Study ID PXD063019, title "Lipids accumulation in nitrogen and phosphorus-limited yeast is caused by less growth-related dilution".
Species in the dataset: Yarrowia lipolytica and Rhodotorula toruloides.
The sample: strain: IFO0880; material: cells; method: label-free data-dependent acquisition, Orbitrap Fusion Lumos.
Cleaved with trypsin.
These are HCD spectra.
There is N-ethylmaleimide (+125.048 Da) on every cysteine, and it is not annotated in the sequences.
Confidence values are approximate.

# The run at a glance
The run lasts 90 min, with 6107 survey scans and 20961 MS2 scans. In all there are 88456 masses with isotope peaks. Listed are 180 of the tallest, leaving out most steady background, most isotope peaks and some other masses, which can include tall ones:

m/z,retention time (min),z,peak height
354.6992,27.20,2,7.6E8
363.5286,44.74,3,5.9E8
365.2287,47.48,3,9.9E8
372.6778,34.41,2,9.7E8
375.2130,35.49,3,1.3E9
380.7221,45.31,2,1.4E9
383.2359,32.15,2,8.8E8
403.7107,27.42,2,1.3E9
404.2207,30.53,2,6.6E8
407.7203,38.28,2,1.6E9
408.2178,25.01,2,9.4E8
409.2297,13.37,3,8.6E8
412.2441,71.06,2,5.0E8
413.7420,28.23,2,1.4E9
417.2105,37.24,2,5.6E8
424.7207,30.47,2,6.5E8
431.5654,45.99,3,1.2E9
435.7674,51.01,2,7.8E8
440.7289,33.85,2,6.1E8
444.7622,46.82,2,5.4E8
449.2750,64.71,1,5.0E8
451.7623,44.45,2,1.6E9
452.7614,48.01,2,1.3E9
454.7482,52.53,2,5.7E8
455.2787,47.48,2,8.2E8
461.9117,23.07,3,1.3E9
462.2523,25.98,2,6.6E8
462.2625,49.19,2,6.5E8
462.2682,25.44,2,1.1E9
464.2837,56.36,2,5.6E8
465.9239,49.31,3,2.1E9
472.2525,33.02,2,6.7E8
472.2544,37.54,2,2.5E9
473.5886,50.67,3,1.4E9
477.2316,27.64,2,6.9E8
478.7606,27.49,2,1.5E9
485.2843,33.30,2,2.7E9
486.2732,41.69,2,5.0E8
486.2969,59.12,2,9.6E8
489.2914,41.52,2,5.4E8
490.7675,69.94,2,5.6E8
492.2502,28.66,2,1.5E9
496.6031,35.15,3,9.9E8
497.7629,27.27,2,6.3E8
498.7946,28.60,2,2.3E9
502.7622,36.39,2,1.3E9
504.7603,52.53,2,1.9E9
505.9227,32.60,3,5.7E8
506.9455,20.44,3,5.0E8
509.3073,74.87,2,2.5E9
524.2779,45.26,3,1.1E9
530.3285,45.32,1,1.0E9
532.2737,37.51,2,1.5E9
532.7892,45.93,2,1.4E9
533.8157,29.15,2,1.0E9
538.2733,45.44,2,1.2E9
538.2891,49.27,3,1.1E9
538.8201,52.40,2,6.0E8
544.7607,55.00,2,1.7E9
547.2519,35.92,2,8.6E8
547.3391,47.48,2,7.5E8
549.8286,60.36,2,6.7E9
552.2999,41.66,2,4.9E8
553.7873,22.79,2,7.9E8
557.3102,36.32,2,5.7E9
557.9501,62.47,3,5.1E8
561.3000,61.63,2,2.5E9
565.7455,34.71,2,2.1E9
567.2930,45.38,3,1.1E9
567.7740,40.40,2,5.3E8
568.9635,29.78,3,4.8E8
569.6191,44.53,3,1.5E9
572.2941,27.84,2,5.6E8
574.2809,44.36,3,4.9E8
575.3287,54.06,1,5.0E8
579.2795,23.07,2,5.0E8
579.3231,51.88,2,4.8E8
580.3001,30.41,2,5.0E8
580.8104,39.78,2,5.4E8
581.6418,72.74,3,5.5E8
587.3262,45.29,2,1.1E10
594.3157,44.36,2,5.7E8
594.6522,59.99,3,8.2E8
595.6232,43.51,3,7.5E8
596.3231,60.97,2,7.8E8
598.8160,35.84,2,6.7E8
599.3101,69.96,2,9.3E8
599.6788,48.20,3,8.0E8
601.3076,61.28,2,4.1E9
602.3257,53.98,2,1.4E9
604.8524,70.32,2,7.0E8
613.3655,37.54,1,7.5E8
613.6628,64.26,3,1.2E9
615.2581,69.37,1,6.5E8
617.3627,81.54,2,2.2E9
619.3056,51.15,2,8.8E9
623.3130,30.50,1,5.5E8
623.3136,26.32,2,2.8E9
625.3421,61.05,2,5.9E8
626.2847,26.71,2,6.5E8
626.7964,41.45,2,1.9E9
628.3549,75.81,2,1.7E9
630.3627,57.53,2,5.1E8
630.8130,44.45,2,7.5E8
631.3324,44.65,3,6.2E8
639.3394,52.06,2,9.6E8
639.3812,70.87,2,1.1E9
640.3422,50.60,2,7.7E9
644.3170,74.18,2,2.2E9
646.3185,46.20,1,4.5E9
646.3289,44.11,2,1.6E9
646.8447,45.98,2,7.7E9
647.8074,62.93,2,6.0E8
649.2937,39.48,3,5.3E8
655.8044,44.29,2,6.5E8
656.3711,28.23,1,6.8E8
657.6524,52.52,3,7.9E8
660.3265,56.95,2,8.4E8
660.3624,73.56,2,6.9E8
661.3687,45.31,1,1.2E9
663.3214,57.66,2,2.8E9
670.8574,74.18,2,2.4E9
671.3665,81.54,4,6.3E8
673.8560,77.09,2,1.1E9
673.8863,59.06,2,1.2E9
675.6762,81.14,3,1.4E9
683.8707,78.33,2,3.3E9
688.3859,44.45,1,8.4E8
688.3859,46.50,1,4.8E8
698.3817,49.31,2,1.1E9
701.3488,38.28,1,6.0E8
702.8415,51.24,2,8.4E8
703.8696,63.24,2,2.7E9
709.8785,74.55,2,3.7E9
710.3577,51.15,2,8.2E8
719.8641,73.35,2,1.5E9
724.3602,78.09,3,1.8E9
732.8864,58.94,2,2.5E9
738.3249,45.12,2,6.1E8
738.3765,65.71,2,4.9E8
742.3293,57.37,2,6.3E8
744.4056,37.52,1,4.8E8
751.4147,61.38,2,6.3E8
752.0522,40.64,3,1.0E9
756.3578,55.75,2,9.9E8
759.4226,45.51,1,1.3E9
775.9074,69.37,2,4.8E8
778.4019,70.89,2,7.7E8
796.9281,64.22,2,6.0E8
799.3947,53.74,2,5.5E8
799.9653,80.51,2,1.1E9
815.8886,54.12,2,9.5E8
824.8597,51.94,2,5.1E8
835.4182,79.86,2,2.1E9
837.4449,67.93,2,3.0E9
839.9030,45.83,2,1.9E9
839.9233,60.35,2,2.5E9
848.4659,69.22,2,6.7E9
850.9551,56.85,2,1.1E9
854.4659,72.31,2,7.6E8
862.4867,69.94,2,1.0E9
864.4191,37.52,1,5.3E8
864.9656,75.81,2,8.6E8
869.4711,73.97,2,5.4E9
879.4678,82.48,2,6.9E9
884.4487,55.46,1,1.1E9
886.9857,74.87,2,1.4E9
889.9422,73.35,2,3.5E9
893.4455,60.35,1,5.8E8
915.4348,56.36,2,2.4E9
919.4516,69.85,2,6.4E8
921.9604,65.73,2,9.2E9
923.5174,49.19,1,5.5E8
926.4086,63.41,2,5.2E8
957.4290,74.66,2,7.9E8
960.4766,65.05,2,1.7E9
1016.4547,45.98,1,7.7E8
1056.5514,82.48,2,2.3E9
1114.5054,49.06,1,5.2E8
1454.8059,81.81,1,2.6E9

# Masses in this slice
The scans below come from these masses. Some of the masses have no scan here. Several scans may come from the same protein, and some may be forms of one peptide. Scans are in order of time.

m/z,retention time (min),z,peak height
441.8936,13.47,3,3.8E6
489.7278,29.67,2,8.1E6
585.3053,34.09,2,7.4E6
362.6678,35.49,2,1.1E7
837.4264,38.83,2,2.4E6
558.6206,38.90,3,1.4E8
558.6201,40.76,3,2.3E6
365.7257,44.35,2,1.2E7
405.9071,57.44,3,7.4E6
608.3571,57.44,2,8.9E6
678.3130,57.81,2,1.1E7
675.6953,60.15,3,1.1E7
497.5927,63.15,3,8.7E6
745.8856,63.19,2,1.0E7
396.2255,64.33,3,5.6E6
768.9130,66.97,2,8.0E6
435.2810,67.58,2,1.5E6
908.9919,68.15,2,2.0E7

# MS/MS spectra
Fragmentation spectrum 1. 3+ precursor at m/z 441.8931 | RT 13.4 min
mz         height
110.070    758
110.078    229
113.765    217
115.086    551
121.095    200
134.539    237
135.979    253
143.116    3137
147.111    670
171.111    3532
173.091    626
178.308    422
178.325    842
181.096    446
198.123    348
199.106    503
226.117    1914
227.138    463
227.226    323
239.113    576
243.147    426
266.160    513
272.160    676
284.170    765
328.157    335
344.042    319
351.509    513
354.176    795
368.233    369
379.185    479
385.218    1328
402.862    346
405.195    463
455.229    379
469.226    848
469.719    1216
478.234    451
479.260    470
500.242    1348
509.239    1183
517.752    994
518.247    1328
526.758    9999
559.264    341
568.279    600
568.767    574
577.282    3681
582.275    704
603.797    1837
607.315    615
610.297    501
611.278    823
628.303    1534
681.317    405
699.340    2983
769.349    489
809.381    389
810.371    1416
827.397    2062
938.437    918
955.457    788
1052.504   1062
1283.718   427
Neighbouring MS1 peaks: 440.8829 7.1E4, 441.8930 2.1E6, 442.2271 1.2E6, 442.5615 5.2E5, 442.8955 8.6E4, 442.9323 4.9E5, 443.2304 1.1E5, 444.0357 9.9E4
Suggested sequence: VATPQQAQDTHK - 0.99
Source protein: Triosephosphate isomerase (AAT19DRAFT_9300, A0A2T0A1U1)
Labelled peaks:
110.070	imm. H
143.116	a2
147.111	y1
171.111	b2
173.091	int AT
181.096	int TP-H2O
198.123	int PQ-CO
199.106	int TP
226.117	int PQ
239.113	int TH
266.160	y2-H2O
272.160	b3
284.170	y2
351.509	y9 3+
354.176	int PQQ
385.218	y3
405.195	y7-H2O 2+
469.226	y8-H2O 2+
469.719	y8-NH3 2+
478.234	y8 2+
479.260	b5-H2O
500.242	y4
517.752	y9-H2O 2+
518.247	y9-NH3 2+
526.758	y9 2+
568.279	y10-H2O 2+
568.767	y10-NH3 2+
577.282	y10 2+
603.797	y11-H2O 2+
607.315	b6-H2O
610.297	y5-H2O
611.278	y5-NH3
628.303	y5
699.340	y6
809.381	y7-H2O
810.371	y7-NH3
827.397	y7
938.437	y8-NH3
955.457	y8
1052.504	y9

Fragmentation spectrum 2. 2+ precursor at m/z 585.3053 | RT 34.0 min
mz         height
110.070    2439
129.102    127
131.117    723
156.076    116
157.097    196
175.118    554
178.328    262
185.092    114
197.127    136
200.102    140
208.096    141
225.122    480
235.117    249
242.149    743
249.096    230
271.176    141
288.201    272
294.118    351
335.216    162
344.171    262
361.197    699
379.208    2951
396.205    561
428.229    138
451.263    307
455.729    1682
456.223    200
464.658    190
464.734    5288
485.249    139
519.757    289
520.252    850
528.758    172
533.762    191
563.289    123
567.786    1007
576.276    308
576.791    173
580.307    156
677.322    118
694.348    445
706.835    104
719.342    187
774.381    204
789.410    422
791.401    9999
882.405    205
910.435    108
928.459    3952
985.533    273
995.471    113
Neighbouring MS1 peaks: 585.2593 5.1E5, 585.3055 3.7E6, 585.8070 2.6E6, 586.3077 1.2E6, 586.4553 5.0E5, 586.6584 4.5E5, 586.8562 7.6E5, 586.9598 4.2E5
Suggested sequence: no peptide assigned

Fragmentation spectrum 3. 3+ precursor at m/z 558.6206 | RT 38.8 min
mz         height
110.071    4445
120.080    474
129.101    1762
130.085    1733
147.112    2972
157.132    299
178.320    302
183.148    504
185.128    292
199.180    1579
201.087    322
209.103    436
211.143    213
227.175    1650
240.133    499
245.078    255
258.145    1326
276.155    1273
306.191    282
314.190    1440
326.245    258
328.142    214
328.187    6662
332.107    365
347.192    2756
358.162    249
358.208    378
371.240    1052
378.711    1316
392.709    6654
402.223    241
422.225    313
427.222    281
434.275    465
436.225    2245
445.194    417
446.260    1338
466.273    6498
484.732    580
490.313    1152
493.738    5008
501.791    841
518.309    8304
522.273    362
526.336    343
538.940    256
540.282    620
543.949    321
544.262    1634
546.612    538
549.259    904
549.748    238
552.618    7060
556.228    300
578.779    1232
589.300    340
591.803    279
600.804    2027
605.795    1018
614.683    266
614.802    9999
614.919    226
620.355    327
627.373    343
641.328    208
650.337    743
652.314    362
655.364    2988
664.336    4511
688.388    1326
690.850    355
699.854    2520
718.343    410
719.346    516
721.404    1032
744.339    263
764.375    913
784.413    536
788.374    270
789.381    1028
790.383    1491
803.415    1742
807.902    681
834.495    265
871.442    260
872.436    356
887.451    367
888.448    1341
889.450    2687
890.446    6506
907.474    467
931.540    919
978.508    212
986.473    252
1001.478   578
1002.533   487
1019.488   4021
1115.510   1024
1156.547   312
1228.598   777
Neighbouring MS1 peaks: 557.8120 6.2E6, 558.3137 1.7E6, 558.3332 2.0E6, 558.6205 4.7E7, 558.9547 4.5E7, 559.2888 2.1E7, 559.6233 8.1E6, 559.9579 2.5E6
Suggested sequence: RTIFHESDELVAEK - 0.99
Source protein: Triosephosphate isomerase (AAT19DRAFT_9300, A0A2T0A1U1)
Labelled peaks:
110.071	imm. H
120.080	imm. F
129.101	y1-H2O
130.085	y1-NH3
147.112	y1
201.087	int AE
245.078	int DE
258.145	y2-H2O
276.155	y2
328.187	b5 2+
332.107	int ESD
347.192	y3
358.162	int DEL
371.240	b3
392.709	b6 2+
427.222	b7-H2O 2+
436.225	b7 2+
445.194	int SDEL
446.260	y4
484.732	b8-H2O 2+
490.313	a4
493.738	b8 2+
518.309	b4
549.259	b9-H2O 2+
549.748	b9-NH3 2+
552.618	parent-H2O 3+
578.779	y10 2+
605.795	b10-H2O 2+
614.802	b10 2+
627.373	a5
652.314	y11 2+
655.364	b5
664.336	b11 2+
688.388	y6
690.850	b12-H2O 2+
699.854	b12 2+
764.375	b13 2+
784.413	b6
803.415	y7
871.442	b7
872.436	y8-H2O
890.446	y8
986.473	b8
1001.478	y9-H2O
1019.488	y9
1115.510	b9
1156.547	y10
1228.598	b10

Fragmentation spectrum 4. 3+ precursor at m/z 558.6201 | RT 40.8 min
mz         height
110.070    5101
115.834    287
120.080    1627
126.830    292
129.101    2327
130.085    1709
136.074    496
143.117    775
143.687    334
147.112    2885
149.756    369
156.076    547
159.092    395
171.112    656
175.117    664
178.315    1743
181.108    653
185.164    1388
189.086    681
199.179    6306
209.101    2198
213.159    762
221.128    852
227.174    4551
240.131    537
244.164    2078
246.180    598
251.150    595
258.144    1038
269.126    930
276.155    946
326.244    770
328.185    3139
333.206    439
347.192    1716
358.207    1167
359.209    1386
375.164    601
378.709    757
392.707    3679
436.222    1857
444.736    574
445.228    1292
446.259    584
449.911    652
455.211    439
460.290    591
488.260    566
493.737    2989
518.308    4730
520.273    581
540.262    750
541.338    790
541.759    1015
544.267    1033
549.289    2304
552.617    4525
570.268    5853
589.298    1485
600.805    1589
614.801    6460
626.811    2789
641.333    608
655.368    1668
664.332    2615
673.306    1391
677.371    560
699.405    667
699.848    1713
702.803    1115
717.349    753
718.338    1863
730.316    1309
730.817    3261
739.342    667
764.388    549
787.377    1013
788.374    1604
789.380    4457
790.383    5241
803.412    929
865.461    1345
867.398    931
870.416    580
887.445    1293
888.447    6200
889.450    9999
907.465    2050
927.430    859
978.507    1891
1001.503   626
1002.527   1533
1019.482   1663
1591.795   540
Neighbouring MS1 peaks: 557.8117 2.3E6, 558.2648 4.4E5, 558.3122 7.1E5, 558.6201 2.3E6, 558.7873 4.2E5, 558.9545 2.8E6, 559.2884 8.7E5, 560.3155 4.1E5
The same precursor as scan 3, but 2 min later. Shared peaks include scan 3's b11 2+, b12 2+, y1, y2, y3, y4, y7 and y9.
Suggested sequence: RTIFHESDELVAEK - 0.99
Source protein: Triosephosphate isomerase (AAT19DRAFT_9300, A0A2T0A1U1)
Labelled peaks:
110.070	imm. H
120.080	imm. F
129.101	y1-H2O
130.085	y1-NH3
147.112	y1
258.144	y2-H2O
276.155	y2
328.185	b5 2+
347.192	y3
392.707	b6 2+
436.222	b7 2+
446.259	y4
493.737	b8 2+
518.308	b4
541.338	y5-H2O
552.617	parent-H2O 3+
570.268	y10-NH3 2+
614.801	b10 2+
655.368	b5
664.332	b11 2+
699.848	b12 2+
803.412	y7
1019.482	y9

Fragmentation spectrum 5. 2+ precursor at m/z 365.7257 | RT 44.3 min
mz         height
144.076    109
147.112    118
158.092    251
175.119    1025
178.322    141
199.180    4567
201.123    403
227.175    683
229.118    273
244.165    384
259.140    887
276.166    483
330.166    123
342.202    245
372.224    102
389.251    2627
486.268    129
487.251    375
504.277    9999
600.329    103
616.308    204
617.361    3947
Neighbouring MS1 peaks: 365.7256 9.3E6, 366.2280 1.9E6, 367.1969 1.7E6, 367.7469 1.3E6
Suggested sequence: unknown

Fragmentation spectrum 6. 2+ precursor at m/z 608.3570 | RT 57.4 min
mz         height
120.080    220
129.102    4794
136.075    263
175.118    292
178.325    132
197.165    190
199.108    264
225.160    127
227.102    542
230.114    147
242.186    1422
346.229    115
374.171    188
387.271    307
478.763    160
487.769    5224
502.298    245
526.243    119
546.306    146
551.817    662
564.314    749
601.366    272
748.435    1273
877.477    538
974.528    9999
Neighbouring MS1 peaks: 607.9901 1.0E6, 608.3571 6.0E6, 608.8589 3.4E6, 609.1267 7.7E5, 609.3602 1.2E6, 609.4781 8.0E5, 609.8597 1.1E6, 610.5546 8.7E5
Suggested sequence: LKPEFVDVIR - 0.99
Source protein: Triosephosphate isomerase (AAT19DRAFT_9300, A0A2T0A1U1)
Labelled peaks:
120.080	imm. F
175.118	y1
199.108	int PE-CO
225.160	b2-NH3
227.102	int PE
242.186	b2
374.171	int PEF
387.271	y3
478.763	y8-H2O 2+
487.769	y8 2+
502.298	y4
551.817	y9 2+
601.366	y5
748.435	y6
877.477	y7
974.528	y8

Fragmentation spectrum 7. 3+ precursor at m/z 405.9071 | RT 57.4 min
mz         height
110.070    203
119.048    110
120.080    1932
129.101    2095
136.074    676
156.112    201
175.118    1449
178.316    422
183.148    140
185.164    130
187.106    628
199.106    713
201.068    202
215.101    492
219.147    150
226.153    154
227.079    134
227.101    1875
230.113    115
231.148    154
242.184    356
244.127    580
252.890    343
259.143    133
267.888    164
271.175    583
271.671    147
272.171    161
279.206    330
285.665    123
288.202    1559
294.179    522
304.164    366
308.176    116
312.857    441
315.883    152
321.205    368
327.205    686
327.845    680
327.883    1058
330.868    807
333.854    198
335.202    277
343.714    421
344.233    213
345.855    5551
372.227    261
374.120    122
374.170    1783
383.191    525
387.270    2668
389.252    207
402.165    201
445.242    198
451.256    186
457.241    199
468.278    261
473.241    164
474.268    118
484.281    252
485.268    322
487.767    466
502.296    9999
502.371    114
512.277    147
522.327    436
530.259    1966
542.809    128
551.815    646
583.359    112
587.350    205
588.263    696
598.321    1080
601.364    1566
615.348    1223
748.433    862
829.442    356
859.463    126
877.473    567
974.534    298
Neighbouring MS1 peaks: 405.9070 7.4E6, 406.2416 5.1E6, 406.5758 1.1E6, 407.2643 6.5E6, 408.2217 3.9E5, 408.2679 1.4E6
The same neutral mass as scan 6, in a different charge state and at about the same time. Recurring here: scan 6's y3, y4, y5, y6, y7, y8, y8 2+ and y9 2+.
Suggested sequence: LKPEFVDVIR - 0.99
Source protein: Triosephosphate isomerase (AAT19DRAFT_9300, A0A2T0A1U1)
Labelled peaks:
120.080	imm. F
175.118	y1
187.106	int VD-CO
199.106	int PE-CO
215.101	int VD
226.153	int KP
227.101	int PE
242.184	b2
271.175	y2-NH3
288.202	y2
308.176	b5 2+
374.170	int PEF
387.270	y3
451.256	b4-NH3
468.278	b4
484.281	y4-H2O
485.268	y4-NH3
487.767	y8 2+
502.296	y4
542.809	y9-H2O 2+
551.815	y9 2+
583.359	y5-H2O
587.350	a5
588.263	int PEFVD
598.321	b5-NH3
601.364	y5
615.348	b5
748.433	y6
829.442	b7
859.463	y7-H2O
877.473	y7
974.534	y8

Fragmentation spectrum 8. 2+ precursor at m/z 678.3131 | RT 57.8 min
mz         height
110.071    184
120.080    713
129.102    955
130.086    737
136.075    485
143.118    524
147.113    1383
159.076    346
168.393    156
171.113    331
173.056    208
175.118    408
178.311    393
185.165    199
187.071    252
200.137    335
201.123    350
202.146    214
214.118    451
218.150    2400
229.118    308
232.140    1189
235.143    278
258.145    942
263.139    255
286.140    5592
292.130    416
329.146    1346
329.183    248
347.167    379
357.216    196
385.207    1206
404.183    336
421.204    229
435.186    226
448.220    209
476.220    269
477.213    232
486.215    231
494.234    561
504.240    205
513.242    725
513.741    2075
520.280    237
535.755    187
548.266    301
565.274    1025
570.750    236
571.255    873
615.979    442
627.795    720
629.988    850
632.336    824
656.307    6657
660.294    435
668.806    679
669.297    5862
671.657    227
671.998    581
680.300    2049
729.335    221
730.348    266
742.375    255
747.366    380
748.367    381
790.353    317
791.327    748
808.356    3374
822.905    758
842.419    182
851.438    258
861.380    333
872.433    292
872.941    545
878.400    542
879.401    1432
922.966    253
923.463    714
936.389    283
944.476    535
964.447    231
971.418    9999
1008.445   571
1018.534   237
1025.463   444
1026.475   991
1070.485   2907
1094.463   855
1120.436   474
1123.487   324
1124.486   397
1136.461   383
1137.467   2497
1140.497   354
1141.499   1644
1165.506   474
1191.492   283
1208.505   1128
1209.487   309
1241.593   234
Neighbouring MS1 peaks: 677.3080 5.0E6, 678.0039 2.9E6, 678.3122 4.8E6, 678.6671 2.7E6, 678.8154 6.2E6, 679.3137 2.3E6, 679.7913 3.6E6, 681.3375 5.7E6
Suggested sequence: DGLVYQDAFDGR - 0.99
Source protein: BY PROTMAP: gi|472587293|gb|EMS24792.1| Rho guanyl-nucleotide exchange factor [Rhodosporidium toruloides NP11] gi|647401220|emb|CDR47302.1| RHTO0S14e01948g1_1 [Rhodosporidium toruloides] (FGENESH: predicted gene_2.580, A0A0K3CAI0)
Labelled peaks:
120.080	imm. F
136.075	imm. Y
143.118	int GL-CO
159.076	int DA-CO
171.113	int GL
173.056	b2
175.118	y1
187.071	int DA
232.140	y2
235.143	int VY-CO
258.145	a3
263.139	int VY
286.140	b3
292.130	int YQ
347.167	y3
385.207	b4
476.220	y4-H2O
477.213	y4-NH3
486.215	y8 2+
494.234	y4
535.755	y9 2+
548.266	b5
565.274	y5
680.300	y6
790.353	y7-H2O
791.327	y7-NH3
808.356	y7
971.418	y8
1070.485	y9
1124.486	b10

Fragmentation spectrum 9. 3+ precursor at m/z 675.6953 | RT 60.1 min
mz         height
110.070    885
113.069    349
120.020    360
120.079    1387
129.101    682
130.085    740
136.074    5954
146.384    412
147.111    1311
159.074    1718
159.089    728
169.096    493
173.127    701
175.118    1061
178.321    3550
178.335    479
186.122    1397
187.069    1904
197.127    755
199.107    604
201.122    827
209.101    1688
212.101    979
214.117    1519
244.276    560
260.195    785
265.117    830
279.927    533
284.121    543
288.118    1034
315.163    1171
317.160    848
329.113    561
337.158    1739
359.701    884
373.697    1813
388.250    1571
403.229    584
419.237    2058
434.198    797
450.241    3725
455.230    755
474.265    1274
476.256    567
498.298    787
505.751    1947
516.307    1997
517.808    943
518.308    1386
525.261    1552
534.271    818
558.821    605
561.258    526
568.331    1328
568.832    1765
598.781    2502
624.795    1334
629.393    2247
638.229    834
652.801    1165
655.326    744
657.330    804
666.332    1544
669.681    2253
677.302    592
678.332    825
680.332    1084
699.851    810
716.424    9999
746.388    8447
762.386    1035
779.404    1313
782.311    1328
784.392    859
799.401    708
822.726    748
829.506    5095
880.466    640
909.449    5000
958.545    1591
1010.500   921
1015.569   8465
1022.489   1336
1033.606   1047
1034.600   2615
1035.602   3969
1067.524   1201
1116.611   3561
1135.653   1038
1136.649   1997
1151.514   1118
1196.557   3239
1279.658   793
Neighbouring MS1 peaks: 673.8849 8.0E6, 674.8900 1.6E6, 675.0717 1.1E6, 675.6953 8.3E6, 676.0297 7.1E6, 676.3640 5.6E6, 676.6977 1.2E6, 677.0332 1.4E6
Suggested sequence: AHQLPAGAYTGEISLQQLK - 0.99
Source protein: Triosephosphate isomerase (AAT19DRAFT_9300, A0A2T0A1U1)
Labelled peaks:
110.070	imm. H
129.101	y1-H2O
130.085	y1-NH3
136.074	imm. Y
147.111	y1
159.074	int TG
169.096	int PA
173.127	int IS-CO
187.069	int GE
201.122	int IS
209.101	b2
260.195	y2
265.117	int YT
288.118	int TGE
337.158	b3
373.697	b8 2+
388.250	y3
450.241	b4
455.230	b9 2+
476.256	int HQLP
498.298	y4-H2O
505.751	b10 2+
516.307	y4
525.261	b11-H2O 2+
561.258	int PAGAYT
598.781	b12 2+
629.393	y5
655.326	b13 2+
669.681	parent-H2O 3+
716.424	y6
746.388	b8
779.404	y15-H2O 2+
829.506	y7
909.449	b9
958.545	y8
1010.500	b10
1015.569	y9
1067.524	b11
1116.611	y10
1196.557	b12

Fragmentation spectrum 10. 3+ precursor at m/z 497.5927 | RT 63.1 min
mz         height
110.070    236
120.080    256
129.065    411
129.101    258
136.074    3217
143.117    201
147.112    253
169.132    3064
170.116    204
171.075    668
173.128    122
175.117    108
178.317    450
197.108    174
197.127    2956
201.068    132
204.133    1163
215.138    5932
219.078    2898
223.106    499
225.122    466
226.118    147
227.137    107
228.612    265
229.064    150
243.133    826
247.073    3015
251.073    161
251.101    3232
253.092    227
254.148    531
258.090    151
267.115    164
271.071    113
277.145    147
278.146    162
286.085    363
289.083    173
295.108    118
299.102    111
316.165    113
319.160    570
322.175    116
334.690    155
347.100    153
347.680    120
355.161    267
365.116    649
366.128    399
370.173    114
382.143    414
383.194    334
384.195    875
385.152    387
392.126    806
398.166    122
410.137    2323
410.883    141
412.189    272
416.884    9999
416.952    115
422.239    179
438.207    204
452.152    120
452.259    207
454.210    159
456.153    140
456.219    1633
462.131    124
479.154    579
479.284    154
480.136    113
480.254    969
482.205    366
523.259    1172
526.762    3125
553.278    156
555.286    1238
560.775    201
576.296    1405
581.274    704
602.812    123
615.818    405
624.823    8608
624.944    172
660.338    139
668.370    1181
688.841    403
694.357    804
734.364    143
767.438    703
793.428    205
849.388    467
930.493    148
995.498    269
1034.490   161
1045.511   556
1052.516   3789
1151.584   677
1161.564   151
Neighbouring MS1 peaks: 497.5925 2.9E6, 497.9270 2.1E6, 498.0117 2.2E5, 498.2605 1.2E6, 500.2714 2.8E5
Suggested sequence: EIPVGCVLVHDGK - 0.99
Source protein: RHTO0S28e00496g1_1 (RHTO0S_28e00496g, A0A061BHU1)
Labelled peaks:
110.070	imm. H
129.101	y1-H2O
147.112	y1
204.133	y2
215.138	a2
225.122	b2-H2O
228.612	y4 2+
243.133	b2
254.148	int PVG
278.146	y5 2+
319.160	y3
322.175	b3-H2O
334.690	y6 2+
385.152	int VGC
416.884	y11 3+
438.207	y4-H2O
456.219	y4
482.205	int PVGC
526.762	y9 2+
555.286	y5
576.296	y10 2+
581.274	int PVGCV
615.818	y11-H2O 2+
624.823	y11 2+
668.370	y6
694.357	int PVGCVL
767.438	y7
995.498	y8
1052.516	y9
1151.584	y10

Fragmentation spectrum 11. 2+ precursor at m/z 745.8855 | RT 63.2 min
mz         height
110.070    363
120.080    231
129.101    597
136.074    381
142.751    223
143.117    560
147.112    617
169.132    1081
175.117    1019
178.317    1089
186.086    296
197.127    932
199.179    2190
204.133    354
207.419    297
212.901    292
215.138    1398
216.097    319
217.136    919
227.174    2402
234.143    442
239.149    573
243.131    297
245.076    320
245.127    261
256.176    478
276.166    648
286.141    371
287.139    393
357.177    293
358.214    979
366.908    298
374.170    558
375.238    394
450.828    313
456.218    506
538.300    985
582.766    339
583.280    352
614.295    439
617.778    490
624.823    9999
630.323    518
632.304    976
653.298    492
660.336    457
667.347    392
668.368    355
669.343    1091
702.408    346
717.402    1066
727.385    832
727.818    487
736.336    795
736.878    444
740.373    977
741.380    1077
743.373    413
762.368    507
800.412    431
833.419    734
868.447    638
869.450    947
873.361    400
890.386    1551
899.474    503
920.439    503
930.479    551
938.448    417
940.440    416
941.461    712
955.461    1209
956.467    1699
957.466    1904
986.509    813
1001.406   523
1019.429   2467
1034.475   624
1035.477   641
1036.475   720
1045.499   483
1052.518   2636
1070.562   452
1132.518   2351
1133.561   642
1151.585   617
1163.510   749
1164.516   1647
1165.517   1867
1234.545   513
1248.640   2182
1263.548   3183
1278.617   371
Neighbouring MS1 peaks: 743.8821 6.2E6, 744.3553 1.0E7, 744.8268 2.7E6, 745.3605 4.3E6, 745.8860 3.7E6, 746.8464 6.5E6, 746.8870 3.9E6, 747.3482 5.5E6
The same neutral mass as scan 10, at another charge and at about the same time. Recurring here: that scan's b2, y1, y2, y4, y6, y9, y10 and y11 2+.
Suggested sequence: EIPVGCVLVHDGK - 0.98
Source protein: RHTO0S28e00496g1_1 (RHTO0S_28e00496g, A0A061BHU1)
Labelled peaks:
110.070	imm. H
129.101	y1-H2O
147.112	y1
204.133	y2
215.138	a2
243.131	b2
456.218	y4
624.823	y11 2+
668.368	y6
736.878	parent-H2O 2+
1035.477	y9-NH3
1036.475	y9-NH3 isotope
1052.518	y9
1133.561	y10-H2O
1151.585	y10
1248.640	y11

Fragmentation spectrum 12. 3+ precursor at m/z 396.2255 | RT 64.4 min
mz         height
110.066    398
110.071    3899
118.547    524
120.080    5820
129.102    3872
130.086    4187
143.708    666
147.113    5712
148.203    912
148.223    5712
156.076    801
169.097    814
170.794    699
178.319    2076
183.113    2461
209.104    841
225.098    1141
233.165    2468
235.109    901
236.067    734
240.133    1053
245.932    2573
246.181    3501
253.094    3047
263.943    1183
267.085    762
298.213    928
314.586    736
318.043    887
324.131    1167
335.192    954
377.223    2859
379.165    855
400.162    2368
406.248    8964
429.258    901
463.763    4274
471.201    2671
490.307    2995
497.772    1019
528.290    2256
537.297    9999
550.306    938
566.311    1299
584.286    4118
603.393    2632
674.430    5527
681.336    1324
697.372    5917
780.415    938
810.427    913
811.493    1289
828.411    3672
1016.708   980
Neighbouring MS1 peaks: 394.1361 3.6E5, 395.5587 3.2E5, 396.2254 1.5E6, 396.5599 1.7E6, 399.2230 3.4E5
Suggested sequence: LFDHAILMVK - 0.99
Source protein: BY PROTMAP: gi|472587293|gb|EMS24792.1| Rho guanyl-nucleotide exchange factor [Rhodosporidium toruloides NP11] gi|647401220|emb|CDR47302.1| RHTO0S14e01948g1_1 [Rhodosporidium toruloides] (FGENESH: predicted gene_2.580, A0A0K3CAI0)
Labelled peaks:
110.071	imm. H
120.080	imm. F
129.102	y1-H2O
130.086	y1-NH3
147.113	y1
209.104	int HA
225.098	int DH-CO
233.165	a2
246.181	y2
253.094	int DH
298.213	int AIL
324.131	int DHA
377.223	y3
400.162	int FDH
406.248	y7 2+
429.258	int AILM
463.763	y8 2+
471.201	int FDHA
490.307	y4
528.290	y9-H2O 2+
537.297	y9 2+
584.286	b5
603.393	y5
674.430	y6
697.372	b6
811.493	y7

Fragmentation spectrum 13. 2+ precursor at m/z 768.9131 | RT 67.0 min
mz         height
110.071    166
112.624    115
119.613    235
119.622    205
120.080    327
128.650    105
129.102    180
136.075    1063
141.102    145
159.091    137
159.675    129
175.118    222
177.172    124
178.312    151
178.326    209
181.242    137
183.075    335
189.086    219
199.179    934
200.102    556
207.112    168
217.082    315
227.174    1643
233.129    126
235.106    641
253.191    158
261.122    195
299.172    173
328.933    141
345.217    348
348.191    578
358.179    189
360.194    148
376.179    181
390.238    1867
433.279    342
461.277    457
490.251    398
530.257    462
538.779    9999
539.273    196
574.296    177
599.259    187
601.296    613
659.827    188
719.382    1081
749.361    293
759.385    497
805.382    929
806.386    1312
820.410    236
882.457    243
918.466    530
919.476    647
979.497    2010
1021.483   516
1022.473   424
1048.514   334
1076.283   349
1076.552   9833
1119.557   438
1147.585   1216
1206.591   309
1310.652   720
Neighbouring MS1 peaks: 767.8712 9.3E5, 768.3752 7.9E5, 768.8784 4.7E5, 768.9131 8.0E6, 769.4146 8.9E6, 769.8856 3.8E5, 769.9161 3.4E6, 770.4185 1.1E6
Suggested sequence: LLYAPPYPAVGGYR - 0.99
Source protein: RHTO0S28e00496g1_1 (RHTO0S_28e00496g, A0A061BHU1)
Labelled peaks:
136.075	imm. Y
175.118	y1
199.179	a2
207.112	int YA-CO
227.174	b2
233.129	int PY-CO
235.106	int YA
261.122	int PY
348.191	int LYA
360.194	y7 2+
390.238	b3
433.279	a4
461.277	b4
490.251	y9 2+
538.779	y10 2+
574.296	y11 2+
719.382	y7
979.497	y9
1076.552	y10
1147.585	y11
1310.652	y12
Another precursor seems to contribute: SELSAELGFAPEER/2 at m/z 767.87, with b2 217.082, y4 530.257, y5 601.296, y7 805.382, y8 918.466

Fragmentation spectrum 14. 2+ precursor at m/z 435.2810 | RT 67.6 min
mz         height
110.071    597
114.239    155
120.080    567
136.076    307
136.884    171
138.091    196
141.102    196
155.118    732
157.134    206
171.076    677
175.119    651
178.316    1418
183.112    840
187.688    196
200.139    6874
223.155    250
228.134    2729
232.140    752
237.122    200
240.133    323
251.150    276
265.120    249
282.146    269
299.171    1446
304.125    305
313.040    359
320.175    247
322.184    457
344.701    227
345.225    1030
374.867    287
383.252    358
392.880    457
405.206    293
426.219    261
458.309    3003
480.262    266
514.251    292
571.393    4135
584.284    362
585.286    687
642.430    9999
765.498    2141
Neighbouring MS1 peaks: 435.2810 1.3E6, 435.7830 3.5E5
Suggested sequence: NLALLLGR - 0.99
Source protein: BY PROTMAP: gi|472587293|gb|EMS24792.1| Rho guanyl-nucleotide exchange factor [Rhodosporidium toruloides NP11] gi|647401220|emb|CDR47302.1| RHTO0S14e01948g1_1 [Rhodosporidium toruloides] (FGENESH: predicted gene_2.580, A0A0K3CAI0)
Labelled peaks:
175.119	y1
200.139	a2
228.134	b2
232.140	y2
282.146	b3-NH3
299.171	b3
345.225	y3
458.309	y4
571.393	y5
642.430	y6

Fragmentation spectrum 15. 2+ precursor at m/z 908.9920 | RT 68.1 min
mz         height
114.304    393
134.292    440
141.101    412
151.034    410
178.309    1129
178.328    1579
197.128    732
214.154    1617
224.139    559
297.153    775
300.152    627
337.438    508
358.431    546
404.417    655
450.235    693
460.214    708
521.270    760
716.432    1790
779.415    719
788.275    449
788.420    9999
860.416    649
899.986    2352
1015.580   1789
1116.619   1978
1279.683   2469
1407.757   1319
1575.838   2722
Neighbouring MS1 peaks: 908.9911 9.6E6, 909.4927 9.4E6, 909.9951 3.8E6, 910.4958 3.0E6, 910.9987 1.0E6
Compared with scan 9, the neutral mass is about 208.09 Da lighter. The peaks in common include scan 9's y6, y9 and y10.
Suggested sequence: QLPAGAYTGEISLQQLK - 0.90
Source protein: Triosephosphate isomerase (AAT19DRAFT_9300, A0A2T0A1U1)
Labelled peaks:
214.154	a2
224.139	b2-H2O
450.235	b5-NH3
521.270	b6-NH3
716.432	y6
779.415	y15-H2O 2+
788.420	y15 2+
899.986	parent-H2O 2+
1015.580	y9
1116.619	y10
1279.683	y11
1407.757	y13
1575.838	y15

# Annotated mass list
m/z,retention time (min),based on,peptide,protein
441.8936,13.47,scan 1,VATPQQAQDTHK,Triosephosphate isomerase (A0A2T0A1U1)
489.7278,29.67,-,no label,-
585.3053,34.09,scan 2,no label,-
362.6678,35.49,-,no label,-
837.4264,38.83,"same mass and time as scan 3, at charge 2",RTIFHESDELVAEK,Triosephosphate isomerase (A0A2T0A1U1)
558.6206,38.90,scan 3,RTIFHESDELVAEK,Triosephosphate isomerase (A0A2T0A1U1)
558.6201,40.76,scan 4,RTIFHESDELVAEK,Triosephosphate isomerase (A0A2T0A1U1)
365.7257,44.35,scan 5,no label,-
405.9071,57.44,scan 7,LKPEFVDVIR,Triosephosphate isomerase (A0A2T0A1U1)
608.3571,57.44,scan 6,LKPEFVDVIR,Triosephosphate isomerase (A0A2T0A1U1)
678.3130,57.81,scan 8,DGLVYQDAFDGR,BY PROTMAP: gi|472587293|gb|EMS24792.1| Rho guanyl-nucleotide exchange factor [Rhodosporidium toruloides NP11] gi|647401220|emb|CDR47302.1| RHTO0S14e01948g1_1 [Rhodosporidium toruloides] (A0A0K3CAI0)
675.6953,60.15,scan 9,AHQLPAGAYTGEISLQQLK,Triosephosphate isomerase (A0A2T0A1U1)
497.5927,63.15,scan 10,EIPVGCVLVHDGK,RHTO0S28e00496g1_1 (A0A061BHU1)
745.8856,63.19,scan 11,EIPVGCVLVHDGK,RHTO0S28e00496g1_1 (A0A061BHU1)
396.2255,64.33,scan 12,LFDHAILMVK,BY PROTMAP: gi|472587293|gb|EMS24792.1| Rho guanyl-nucleotide exchange factor [Rhodosporidium toruloides NP11] gi|647401220|emb|CDR47302.1| RHTO0S14e01948g1_1 [Rhodosporidium toruloides] (A0A0K3CAI0)
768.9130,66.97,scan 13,LLYAPPYPAVGGYR,RHTO0S28e00496g1_1 (A0A061BHU1)
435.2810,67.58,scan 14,NLALLLGR,BY PROTMAP: gi|472587293|gb|EMS24792.1| Rho guanyl-nucleotide exchange factor [Rhodosporidium toruloides NP11] gi|647401220|emb|CDR47302.1| RHTO0S14e01948g1_1 [Rhodosporidium toruloides] (A0A0K3CAI0)
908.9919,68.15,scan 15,QLPAGAYTGEISLQQLK,Triosephosphate isomerase (A0A2T0A1U1)

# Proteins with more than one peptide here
- Scans 1, 3, 4, 6, 7, 9 and 15: 5 peptides of Triosephosphate isomerase (AAT19DRAFT_9300, A0A2T0A1U1). These scans cover residues 66-84, 99-112, 177-188 and 238-247 of its 259 residues.
- Scans 8, 12 and 14: 3 peptides of BY PROTMAP: gi|472587293|gb|EMS24792.1| Rho guanyl-nucleotide exchange factor [Rhodosporidium toruloides NP11] gi|647401220|emb|CDR47302.1| RHTO0S14e01948g1_1 [Rhodosporidium toruloides] (FGENESH: predicted gene_2.580, A0A0K3CAI0). These scans cover residues 578-589, 605-612 and 1057-1066 of its 1547 residues.
- Scans 10, 11 and 13: 2 peptides of RHTO0S28e00496g1_1 (RHTO0S_28e00496g, A0A061BHU1). These scans cover residues 30-42 and 165-178 of its 252 residues.